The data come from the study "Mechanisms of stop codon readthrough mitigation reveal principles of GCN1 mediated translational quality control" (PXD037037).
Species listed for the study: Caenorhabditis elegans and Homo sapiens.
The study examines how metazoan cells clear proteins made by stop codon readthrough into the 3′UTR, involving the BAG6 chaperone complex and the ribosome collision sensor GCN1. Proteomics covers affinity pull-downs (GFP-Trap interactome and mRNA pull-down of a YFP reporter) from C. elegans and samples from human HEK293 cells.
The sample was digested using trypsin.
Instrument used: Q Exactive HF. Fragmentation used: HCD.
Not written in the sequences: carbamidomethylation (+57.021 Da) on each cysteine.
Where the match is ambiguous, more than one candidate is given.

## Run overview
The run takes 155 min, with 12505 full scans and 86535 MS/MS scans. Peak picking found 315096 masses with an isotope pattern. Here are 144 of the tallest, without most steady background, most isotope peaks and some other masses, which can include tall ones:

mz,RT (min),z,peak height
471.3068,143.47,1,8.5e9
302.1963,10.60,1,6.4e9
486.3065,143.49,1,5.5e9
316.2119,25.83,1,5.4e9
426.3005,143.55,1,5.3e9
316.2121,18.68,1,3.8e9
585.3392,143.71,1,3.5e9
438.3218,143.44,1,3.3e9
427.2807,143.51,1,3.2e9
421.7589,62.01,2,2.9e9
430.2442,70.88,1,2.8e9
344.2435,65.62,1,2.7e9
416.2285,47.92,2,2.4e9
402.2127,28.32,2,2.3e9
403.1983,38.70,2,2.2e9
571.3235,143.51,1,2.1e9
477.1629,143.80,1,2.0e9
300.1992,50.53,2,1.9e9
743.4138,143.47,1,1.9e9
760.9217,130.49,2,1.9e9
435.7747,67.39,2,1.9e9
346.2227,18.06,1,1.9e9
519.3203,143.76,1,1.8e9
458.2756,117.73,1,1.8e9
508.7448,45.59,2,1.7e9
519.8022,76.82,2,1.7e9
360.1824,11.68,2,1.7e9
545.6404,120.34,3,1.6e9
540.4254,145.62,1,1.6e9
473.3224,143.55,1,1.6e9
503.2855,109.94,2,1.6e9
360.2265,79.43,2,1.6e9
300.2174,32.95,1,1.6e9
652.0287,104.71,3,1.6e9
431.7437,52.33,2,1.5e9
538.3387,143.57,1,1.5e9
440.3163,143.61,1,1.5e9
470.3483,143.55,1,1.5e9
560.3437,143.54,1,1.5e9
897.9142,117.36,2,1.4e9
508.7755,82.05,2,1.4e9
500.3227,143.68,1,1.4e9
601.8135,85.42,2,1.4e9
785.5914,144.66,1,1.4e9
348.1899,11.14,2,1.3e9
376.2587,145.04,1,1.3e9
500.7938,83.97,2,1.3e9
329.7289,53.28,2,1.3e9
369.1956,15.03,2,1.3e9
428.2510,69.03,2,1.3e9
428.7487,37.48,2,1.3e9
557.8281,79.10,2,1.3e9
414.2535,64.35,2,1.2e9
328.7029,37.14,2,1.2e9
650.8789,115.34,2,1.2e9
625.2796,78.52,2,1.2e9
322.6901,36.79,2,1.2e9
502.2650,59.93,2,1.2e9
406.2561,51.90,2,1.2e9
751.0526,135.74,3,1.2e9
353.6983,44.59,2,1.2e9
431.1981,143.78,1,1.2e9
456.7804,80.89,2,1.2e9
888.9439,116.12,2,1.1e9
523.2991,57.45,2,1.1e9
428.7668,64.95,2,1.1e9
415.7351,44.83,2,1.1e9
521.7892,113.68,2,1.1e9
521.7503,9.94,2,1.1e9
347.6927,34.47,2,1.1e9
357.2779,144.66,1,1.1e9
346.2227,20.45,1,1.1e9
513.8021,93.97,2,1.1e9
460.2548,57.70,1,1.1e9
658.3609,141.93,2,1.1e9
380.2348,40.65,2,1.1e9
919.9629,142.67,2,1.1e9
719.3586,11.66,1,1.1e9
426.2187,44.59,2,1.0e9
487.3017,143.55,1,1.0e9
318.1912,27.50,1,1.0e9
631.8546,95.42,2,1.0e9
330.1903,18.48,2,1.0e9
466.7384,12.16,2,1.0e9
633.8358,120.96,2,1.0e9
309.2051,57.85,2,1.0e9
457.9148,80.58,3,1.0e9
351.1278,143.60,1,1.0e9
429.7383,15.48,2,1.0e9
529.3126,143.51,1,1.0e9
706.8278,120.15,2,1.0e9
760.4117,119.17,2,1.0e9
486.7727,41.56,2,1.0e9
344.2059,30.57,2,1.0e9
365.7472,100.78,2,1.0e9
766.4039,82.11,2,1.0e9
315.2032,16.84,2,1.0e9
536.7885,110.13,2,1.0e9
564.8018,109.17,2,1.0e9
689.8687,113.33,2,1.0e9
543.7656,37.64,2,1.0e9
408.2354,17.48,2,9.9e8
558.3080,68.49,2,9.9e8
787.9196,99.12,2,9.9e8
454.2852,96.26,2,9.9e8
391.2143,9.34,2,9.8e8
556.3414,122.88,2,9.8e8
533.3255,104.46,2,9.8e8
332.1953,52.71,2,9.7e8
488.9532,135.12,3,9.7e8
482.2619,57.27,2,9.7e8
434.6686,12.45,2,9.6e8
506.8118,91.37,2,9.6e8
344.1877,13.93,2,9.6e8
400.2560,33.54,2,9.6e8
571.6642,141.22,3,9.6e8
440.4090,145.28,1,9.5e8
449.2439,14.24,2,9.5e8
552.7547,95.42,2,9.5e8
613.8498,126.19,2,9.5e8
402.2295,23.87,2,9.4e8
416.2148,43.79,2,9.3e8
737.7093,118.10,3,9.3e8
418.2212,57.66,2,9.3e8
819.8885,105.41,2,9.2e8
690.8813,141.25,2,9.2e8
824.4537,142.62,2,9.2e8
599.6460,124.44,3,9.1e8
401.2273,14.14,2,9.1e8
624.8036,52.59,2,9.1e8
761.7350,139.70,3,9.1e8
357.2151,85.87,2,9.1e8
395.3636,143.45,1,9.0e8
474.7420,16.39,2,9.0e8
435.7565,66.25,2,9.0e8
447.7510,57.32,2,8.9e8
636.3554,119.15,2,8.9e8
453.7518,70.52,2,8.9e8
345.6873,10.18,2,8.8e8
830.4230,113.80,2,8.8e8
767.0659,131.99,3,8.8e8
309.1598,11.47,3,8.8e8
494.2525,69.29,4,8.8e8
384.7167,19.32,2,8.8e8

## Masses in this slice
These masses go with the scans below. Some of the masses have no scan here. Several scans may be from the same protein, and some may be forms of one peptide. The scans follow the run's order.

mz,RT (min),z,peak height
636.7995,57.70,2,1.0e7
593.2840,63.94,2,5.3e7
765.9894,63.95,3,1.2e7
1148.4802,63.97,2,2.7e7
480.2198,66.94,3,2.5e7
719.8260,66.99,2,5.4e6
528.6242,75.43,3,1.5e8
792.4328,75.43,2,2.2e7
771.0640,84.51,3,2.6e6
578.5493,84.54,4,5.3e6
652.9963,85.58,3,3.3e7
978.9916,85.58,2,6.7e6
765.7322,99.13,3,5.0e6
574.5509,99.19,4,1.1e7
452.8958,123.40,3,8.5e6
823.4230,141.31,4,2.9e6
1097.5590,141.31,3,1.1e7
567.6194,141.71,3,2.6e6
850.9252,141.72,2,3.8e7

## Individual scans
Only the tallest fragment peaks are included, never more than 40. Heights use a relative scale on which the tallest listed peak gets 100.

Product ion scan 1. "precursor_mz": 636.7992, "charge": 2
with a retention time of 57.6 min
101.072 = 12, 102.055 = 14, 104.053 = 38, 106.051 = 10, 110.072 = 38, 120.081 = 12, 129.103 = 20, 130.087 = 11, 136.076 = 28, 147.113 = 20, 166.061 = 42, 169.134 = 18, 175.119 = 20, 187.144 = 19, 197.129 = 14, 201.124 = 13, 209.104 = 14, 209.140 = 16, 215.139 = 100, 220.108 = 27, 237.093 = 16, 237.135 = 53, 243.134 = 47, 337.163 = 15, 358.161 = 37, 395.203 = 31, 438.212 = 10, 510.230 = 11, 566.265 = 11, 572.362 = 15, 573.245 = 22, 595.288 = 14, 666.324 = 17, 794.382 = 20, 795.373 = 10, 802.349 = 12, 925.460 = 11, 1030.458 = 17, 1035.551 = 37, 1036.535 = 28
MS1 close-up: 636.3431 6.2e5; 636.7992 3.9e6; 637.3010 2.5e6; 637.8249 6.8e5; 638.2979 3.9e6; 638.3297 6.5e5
Peptide: IEDLTQHAQMS (confidence 0.99)
From: Nascent polypeptide-associated complex subunit alpha (icd-2, Q86S66)
Assignments:
106.051 y1
237.093 y2
573.245 y5
802.349 y7
1030.458 y9
243.134 b2
358.161 b3
215.139 a2
337.163 int(QHA)
438.212 int(TQHA)
101.072 immonium Q
102.055 immonium E
104.053 immonium M
110.072 immonium H

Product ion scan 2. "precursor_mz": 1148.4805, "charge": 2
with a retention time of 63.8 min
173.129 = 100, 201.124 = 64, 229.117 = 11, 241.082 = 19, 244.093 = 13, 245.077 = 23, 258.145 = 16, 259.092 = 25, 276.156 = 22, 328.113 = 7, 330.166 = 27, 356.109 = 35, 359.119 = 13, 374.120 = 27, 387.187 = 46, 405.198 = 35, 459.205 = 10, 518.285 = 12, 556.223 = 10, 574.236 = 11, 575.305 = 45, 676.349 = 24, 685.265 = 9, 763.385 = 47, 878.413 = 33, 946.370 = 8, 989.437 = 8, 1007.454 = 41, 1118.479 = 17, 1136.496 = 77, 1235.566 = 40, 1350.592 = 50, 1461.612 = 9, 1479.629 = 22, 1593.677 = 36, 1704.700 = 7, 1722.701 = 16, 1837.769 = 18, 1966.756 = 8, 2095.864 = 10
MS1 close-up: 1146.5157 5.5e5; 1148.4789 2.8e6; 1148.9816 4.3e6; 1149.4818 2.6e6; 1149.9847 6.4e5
Peptide: TVEEDENEDVEEDSTGIEEK (confidence 0.99)
From: Nascent polypeptide-associated complex subunit alpha (icd-2, Q86S66)
Assignments:
276.156 y2
405.198 y3
518.285 y4
575.305 y5
676.349 y6
763.385 y7
878.413 y8
1007.454 y9
1136.496 y10
1235.566 y11
1350.592 y12
1479.629 y13
1593.677 y14
201.124 b2
330.166 b3
459.205 b4
574.236 b5
946.370 b8
258.145 y2-H2O
387.187 y3-H2O
989.437 y9-H2O
1118.479 y10-H2O
1461.612 y13-H2O
1704.700 y15-H2O
556.223 b5-H2O
685.265 b6-H2O
173.129 a2
229.117 int(VE)
241.082 int(EE-H2O)
244.093 int(EN)
245.077 int(ED)
259.092 int(EE)
356.109 int(EED-H2O)
359.119 int(DEN)
374.120 int(EED)

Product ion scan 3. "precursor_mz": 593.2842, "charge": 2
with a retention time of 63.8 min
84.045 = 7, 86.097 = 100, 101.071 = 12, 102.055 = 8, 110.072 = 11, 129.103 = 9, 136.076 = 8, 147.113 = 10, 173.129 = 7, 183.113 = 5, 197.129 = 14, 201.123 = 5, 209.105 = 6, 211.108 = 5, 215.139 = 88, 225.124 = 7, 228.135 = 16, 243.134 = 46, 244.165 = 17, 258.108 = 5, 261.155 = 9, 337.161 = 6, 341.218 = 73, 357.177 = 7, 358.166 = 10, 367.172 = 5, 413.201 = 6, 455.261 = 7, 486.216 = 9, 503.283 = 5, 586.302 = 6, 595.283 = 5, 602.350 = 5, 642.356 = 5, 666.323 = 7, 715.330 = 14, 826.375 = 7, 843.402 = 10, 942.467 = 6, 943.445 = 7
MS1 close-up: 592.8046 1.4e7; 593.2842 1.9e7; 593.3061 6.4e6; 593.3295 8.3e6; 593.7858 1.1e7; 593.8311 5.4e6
Against scan 1, the neutral mass is about 87.03 Da lighter. Shared peaks include that scan's b3. Moved by the same mass: scan 1's y5 to 486.216 (y4 here), y7 to 715.330 (y6 here), y9 to 943.445 (y8 here).
Peptide: IEDLTQHAQM (confidence 0.65)
From: Nascent polypeptide-associated complex subunit alpha (icd-2, Q86S66), if the peptide is right
Assignments:
486.216 y4
715.330 y6
943.445 y8
358.166 b3
225.124 b2-H2O
215.139 a2
209.105 int(HA)
84.045 immonium E-H2O
86.097 immonium L/I
101.071 immonium Q
102.055 immonium E
110.072 immonium H

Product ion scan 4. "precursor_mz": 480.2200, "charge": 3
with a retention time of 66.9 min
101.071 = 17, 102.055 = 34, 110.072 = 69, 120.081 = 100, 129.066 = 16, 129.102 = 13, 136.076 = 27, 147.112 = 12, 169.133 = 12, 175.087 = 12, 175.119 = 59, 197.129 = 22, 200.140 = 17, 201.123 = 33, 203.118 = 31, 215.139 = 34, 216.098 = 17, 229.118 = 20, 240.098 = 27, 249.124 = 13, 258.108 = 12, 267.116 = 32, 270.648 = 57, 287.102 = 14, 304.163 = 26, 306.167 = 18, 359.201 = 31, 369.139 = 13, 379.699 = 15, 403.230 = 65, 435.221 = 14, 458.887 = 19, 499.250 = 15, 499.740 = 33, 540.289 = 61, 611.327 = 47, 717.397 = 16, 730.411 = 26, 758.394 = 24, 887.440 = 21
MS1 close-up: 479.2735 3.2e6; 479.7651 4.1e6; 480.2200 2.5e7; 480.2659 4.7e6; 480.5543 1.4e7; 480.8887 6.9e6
Peptide: M(ox)FEQEFAHVER (confidence 0.99)
From: L-type lectin-like domain-containing protein (ile-2, Q22170)
Assignments:
175.119 y1
304.163 y2
403.230 y3
540.289 y4
270.648 y4²⁺
611.327 y5
306.167 y5²⁺
758.394 y6
379.699 y6²⁺
887.440 y7
435.221 y7-H2O²⁺
499.250 y8-H2O²⁺
499.740 y8-NH3²⁺
267.116 a2
458.887 prec-CH4SO³⁺
201.123 int(VE-CO)
229.118 int(VE)
240.098 int(EQ-H2O)
258.108 int(EQ)
101.071 immonium Q
102.055 immonium E
110.072 immonium H
120.081 immonium F

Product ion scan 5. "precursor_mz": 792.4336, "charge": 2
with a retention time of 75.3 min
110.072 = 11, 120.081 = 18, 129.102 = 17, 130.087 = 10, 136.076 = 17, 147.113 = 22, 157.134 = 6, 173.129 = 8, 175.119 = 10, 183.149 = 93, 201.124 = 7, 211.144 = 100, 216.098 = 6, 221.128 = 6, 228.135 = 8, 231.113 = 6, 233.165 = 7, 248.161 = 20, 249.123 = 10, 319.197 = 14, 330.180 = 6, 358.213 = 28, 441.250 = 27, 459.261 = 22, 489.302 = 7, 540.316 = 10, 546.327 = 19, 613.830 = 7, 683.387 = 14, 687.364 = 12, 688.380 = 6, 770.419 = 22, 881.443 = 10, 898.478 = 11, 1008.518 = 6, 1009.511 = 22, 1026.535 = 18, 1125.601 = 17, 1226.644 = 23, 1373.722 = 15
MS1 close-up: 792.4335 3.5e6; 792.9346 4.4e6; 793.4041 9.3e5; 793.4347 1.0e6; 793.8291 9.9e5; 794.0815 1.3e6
Peptide: PLFTVQQSHGGLATK (confidence 0.99)
From: Translocon-associated protein subunit delta (trap-4, Q9U238)
Assignments:
147.113 y1
248.161 y2
319.197 y3
489.302 y5
546.327 y6
683.387 y7
770.419 y8
898.478 y9
1026.535 y10
1125.601 y11
1226.644 y12
613.830 y12²⁺
1373.722 y13
687.364 y13²⁺
211.144 b2
358.213 b3
459.261 b4
129.102 y1-H2O
130.087 y1-NH3
881.443 y9-NH3
1008.518 y10-H2O
1009.511 y10-NH3
441.250 b4-H2O
540.316 b5-H2O
183.149 a2
173.129 int(TV-CO)
201.124 int(TV)
216.098 int(QS)
221.128 int(FT-CO)
228.135 int(VQ)
231.113 int(FT-H2O)
249.123 int(FT)
110.072 immonium H
120.081 immonium F

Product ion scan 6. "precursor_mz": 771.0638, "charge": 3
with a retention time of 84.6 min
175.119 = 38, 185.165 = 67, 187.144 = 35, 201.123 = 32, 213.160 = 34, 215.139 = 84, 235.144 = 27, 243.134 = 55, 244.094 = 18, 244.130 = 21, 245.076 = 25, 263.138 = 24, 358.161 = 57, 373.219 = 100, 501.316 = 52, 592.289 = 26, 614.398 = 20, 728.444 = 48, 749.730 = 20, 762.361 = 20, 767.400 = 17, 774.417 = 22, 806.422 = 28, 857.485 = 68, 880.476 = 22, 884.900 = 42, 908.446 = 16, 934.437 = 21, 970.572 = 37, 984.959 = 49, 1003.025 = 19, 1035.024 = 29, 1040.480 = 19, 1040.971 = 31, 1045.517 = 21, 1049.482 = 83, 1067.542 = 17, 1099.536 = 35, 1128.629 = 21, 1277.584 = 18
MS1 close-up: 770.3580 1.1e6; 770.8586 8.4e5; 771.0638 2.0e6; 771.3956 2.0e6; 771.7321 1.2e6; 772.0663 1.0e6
Peptide: IEDLTQHAQM(ox)SAIENLKPTR (confidence 0.99)
From: Nascent polypeptide-associated complex subunit alpha (icd-2, Q86S66)
Assignments:
175.119 y1
373.219 y3
501.316 y4
614.398 y5
728.444 y6
857.485 y7
970.572 y8
1128.629 y10
806.422 y14²⁺
1035.024 y18²⁺
1099.536 y19²⁺
243.134 b2
358.161 b3
908.446 b8
774.417 y14-CH4SO²⁺
1003.025 y18-CH4SO²⁺
1067.542 y19-CH4SO²⁺
215.139 a2
749.730 prec-CH4SO³⁺
244.094 int(EN)
245.076 int(ED)

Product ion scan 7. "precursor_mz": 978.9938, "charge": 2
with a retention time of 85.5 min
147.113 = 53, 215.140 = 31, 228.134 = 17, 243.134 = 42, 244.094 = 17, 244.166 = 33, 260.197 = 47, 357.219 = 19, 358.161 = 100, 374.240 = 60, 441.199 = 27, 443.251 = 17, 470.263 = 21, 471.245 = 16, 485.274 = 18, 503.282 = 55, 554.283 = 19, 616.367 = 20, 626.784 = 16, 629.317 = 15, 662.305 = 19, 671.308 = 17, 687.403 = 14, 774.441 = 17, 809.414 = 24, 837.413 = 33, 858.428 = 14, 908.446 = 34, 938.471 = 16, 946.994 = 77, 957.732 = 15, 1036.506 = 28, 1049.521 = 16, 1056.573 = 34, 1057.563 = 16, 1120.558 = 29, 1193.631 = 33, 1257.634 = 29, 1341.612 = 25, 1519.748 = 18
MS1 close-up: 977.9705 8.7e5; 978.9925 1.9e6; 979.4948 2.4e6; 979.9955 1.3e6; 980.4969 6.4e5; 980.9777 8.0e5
Relative to scan 6, the neutral mass is about 354.20 Da lighter. Shared peaks include that scan's b2, b3 and b8. Shifted by that mass: scan 6's y5 to 260.197 (y2 here), y6 to 374.240 (y3 here), y7 to 503.282 (y4 here), y8 to 616.367 (y5 here), y10 to 774.441 (y7 here).
Peptide: IEDLTQHAQM(ox)SAIENLK (confidence 0.99)
From: Nascent polypeptide-associated complex subunit alpha (icd-2, Q86S66)
Assignments:
147.113 y1
260.197 y2
374.240 y3
503.282 y4
616.367 y5
687.403 y6
774.441 y7
1049.521 y9
1120.558 y10
1257.634 y11
629.317 y11²⁺
243.134 b2
358.161 b3
471.245 b4
837.413 b7
908.446 b8
1036.506 b9
1341.612 b12
671.308 b12²⁺
485.274 y4-H2O
1056.573 y10-CH4SO
1193.631 y11-CH4SO
554.283 b5-H2O
626.784 b11-H2O²⁺
662.305 b12-H2O²⁺
1519.748 b14-CH4SO
215.140 a2
443.251 a4
809.414 a7
946.994 prec-CH4SO²⁺
228.134 int(NL)
244.094 int(EN)
470.263 int(IENL)

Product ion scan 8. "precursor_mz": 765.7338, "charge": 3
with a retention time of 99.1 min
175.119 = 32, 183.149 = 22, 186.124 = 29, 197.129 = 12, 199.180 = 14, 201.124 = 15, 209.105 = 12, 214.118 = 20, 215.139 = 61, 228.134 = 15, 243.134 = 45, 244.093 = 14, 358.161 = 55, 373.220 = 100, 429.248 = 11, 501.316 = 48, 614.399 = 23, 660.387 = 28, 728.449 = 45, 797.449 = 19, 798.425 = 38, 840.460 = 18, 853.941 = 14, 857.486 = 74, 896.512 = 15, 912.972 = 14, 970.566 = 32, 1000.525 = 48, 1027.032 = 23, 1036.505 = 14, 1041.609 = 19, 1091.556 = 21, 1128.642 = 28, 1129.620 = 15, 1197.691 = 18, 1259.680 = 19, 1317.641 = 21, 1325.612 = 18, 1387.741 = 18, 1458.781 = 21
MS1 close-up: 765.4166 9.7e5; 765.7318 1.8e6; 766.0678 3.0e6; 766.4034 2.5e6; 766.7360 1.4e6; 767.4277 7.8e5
Compared with scan 6, this peptide measures about 15.99 Da lighter. Recurring here: scan 6's y1, y3, y4, y5, y6, y7, y8 and y10. Shifted by that mass, divided by the ion's charge: that scan's y14²⁺ to 798.425, y18²⁺ to 1027.032, y19²⁺ to 1091.556.
Peptide: IEDLTQHAQMSAIENLKPTR (confidence 0.99)
From: Nascent polypeptide-associated complex subunit alpha (icd-2, Q86S66)
Assignments:
175.119 y1
373.220 y3
501.316 y4
614.399 y5
728.449 y6
857.486 y7
429.248 y7²⁺
970.566 y8
1041.609 y9
1128.642 y10
1259.680 y11
1387.741 y12
1458.781 y13
798.425 y14²⁺
912.972 y16²⁺
1027.032 y18²⁺
1091.556 y19²⁺
243.134 b2
358.161 b3
1036.505 b9
1325.612 b12
840.460 y7-NH3
853.941 y15-NH3²⁺
215.139 a2
209.105 int(HA)
228.134 int(NL)
244.093 int(EN)

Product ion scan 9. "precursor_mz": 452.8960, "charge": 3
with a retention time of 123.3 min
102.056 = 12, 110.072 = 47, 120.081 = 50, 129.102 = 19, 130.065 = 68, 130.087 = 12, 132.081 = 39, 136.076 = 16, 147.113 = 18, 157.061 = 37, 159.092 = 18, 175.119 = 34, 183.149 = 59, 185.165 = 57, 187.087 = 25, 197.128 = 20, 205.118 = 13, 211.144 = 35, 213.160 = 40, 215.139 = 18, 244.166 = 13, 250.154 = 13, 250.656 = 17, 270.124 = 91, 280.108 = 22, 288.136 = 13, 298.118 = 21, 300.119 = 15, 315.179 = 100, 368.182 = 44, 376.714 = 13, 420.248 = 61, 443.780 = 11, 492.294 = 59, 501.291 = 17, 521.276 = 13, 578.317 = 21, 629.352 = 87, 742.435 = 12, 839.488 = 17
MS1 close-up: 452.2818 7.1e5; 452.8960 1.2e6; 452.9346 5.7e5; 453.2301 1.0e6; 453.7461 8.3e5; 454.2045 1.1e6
Peptide: EWSDPIHGFLR (confidence 0.99)
From: Probable glycerol-3-phosphate acyltransferase, mitochondrial (acl-6, Q22949)
Assignments:
175.119 y1
492.294 y4
629.352 y5
315.179 y5²⁺
742.435 y6
839.488 y7
420.248 y7²⁺
521.276 y9²⁺
298.118 b2-H2O
102.056 a1
288.136 a2
183.149 int(PI-CO)
211.144 int(PI)
300.119 int(SDP)
110.072 immonium H
120.081 immonium F
159.092 immonium W

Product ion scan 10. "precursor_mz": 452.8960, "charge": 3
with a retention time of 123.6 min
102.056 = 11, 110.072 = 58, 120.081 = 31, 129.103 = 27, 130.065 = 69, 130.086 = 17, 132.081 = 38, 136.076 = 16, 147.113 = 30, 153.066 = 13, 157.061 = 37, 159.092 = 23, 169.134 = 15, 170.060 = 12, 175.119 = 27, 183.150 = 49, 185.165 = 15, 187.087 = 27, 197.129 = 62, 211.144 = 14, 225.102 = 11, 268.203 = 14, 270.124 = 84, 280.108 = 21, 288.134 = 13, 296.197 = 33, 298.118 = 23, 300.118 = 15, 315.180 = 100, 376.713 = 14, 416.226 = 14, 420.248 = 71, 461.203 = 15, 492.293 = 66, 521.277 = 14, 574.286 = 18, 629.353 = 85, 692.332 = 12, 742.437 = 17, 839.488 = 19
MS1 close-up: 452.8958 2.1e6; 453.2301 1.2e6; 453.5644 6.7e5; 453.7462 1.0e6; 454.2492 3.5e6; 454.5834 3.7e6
The same precursor as scan 9 and at about the same time. Shared peaks include that scan's y1, y4, y5, y5²⁺, y6, y7, y7²⁺ and y9²⁺.
Peptide: EWSDPIHGFLR (confidence 0.99)
From: Probable glycerol-3-phosphate acyltransferase, mitochondrial (acl-6, Q22949)
Assignments:
175.119 y1
492.293 y4
629.353 y5
315.180 y5²⁺
742.437 y6
839.488 y7
420.248 y7²⁺
521.277 y9²⁺
298.118 b2-H2O
102.056 a1
288.134 a2
183.150 int(PI-CO)
211.144 int(PI)
300.118 int(SDP)
110.072 immonium H
120.081 immonium F
159.092 immonium W

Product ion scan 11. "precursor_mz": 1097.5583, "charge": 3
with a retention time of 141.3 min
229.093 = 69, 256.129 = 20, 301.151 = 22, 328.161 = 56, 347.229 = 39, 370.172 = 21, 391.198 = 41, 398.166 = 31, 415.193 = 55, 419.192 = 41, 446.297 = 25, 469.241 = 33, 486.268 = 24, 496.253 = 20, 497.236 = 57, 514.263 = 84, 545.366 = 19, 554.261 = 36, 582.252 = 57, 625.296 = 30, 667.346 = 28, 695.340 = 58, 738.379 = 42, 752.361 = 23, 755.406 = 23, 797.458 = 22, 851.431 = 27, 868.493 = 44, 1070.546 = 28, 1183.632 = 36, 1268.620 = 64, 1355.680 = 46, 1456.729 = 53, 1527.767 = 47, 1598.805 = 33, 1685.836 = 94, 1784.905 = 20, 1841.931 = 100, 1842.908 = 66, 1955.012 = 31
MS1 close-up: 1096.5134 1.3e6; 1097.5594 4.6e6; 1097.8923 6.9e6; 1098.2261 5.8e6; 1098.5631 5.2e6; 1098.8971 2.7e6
Peptide: SVNNVQLPTGYYIGVSAATGDLSDAHDVVSLK (confidence 0.99)
From: L-type lectin-like domain-containing protein (ile-2, Q22170)
Assignments:
347.229 y3
446.297 y4
545.366 y5
797.458 y7
868.493 y8
1070.546 y10
1183.632 y11
1355.680 y13
1456.729 y14
1527.767 y15
1598.805 y16
1685.836 y17
1784.905 y18
1841.931 y19
1955.012 y20
301.151 b3
415.193 b4
514.263 b5
755.406 b7
398.166 b4-NH3
496.253 b5-H2O
497.236 b5-NH3
625.296 b6-NH3
738.379 b7-NH3
486.268 a5
229.093 int(NN)
256.129 int(PTG)
328.161 int(VNN)
419.192 int(PTGY)
582.252 int(PTGYY)
695.340 int(PTGYYI)

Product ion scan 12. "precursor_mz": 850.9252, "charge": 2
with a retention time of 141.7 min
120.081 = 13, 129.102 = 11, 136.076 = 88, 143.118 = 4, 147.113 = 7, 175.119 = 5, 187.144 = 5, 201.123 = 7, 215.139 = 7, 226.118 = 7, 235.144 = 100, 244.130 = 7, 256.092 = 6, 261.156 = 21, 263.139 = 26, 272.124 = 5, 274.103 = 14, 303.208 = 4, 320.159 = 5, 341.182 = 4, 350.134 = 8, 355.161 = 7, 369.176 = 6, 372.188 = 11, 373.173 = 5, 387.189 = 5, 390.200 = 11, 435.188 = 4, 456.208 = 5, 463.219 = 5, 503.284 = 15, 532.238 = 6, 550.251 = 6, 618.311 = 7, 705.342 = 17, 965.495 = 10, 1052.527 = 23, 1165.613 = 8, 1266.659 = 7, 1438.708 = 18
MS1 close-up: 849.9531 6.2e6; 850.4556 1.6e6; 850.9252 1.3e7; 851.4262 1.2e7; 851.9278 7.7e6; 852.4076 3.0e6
Peptide: YVGDTLSIFSDIENK (confidence 0.99)
From: L-type lectin-like domain-containing protein (ile-2, Q22170)
Assignments:
147.113 y1
261.156 y2
390.200 y3
503.284 y4
618.311 y5
705.342 y6
965.495 y8
1052.527 y9
1165.613 y10
1266.659 y11
1438.708 y13
263.139 b2
320.159 b3
435.188 b4
129.102 y1-H2O
244.130 y2-NH3
372.188 y3-H2O
373.173 y3-NH3
235.144 a2
187.144 int(TL-CO)
201.123 int(LS)
215.139 int(TL)
256.092 int(GDT-H2O)
272.124 int(VGD)
274.103 int(GDT)
350.134 int(FSD)
387.189 int(GDTL)
463.219 int(IFSD)
120.081 immonium F
136.076 immonium Y

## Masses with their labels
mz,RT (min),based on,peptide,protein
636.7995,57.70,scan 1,IEDLTQHAQMS,icd-2
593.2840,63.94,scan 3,IEDLTQHAQM (uncertain),"icd-2, if the peptide is right"
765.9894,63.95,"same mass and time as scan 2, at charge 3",TVEEDENEDVEEDSTGIEEK,icd-2
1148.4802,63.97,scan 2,TVEEDENEDVEEDSTGIEEK,icd-2
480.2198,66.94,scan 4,M(ox)FEQEFAHVER,ile-2
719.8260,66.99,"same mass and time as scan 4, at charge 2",M(ox)FEQEFAHVER,ile-2
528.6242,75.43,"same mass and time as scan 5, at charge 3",PLFTVQQSHGGLATK,trap-4
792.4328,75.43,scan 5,PLFTVQQSHGGLATK,trap-4
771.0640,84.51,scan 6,IEDLTQHAQM(ox)SAIENLKPTR,icd-2
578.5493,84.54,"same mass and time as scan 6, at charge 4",IEDLTQHAQM(ox)SAIENLKPTR,icd-2
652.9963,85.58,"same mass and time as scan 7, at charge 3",IEDLTQHAQM(ox)SAIENLK,icd-2
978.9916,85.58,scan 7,IEDLTQHAQM(ox)SAIENLK,icd-2
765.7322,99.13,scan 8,IEDLTQHAQMSAIENLKPTR,icd-2
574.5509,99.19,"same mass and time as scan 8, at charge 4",IEDLTQHAQMSAIENLKPTR,icd-2
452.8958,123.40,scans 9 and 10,EWSDPIHGFLR,acl-6
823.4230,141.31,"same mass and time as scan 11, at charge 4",SVNNVQLPTGYYIGVSAATGDLSDAHDVVSLK,ile-2
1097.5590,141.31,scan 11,SVNNVQLPTGYYIGVSAATGDLSDAHDVVSLK,ile-2
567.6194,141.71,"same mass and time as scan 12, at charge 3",YVGDTLSIFSDIENK,ile-2
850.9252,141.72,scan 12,YVGDTLSIFSDIENK,ile-2

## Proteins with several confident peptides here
- Scans 1, 2, 6, 7 and 8: 4 peptides of Nascent polypeptide-associated complex subunit alpha (icd-2, Q86S66). These scans cover residues 114-133 and 140-159 of its 195 residues. Scan 3 may belong here too.
- Scans 4, 11 and 12: 3 peptides of L-type lectin-like domain-containing protein (ile-2, Q22170). These scans cover residues 213-227 and 235-277 of its 347 residues.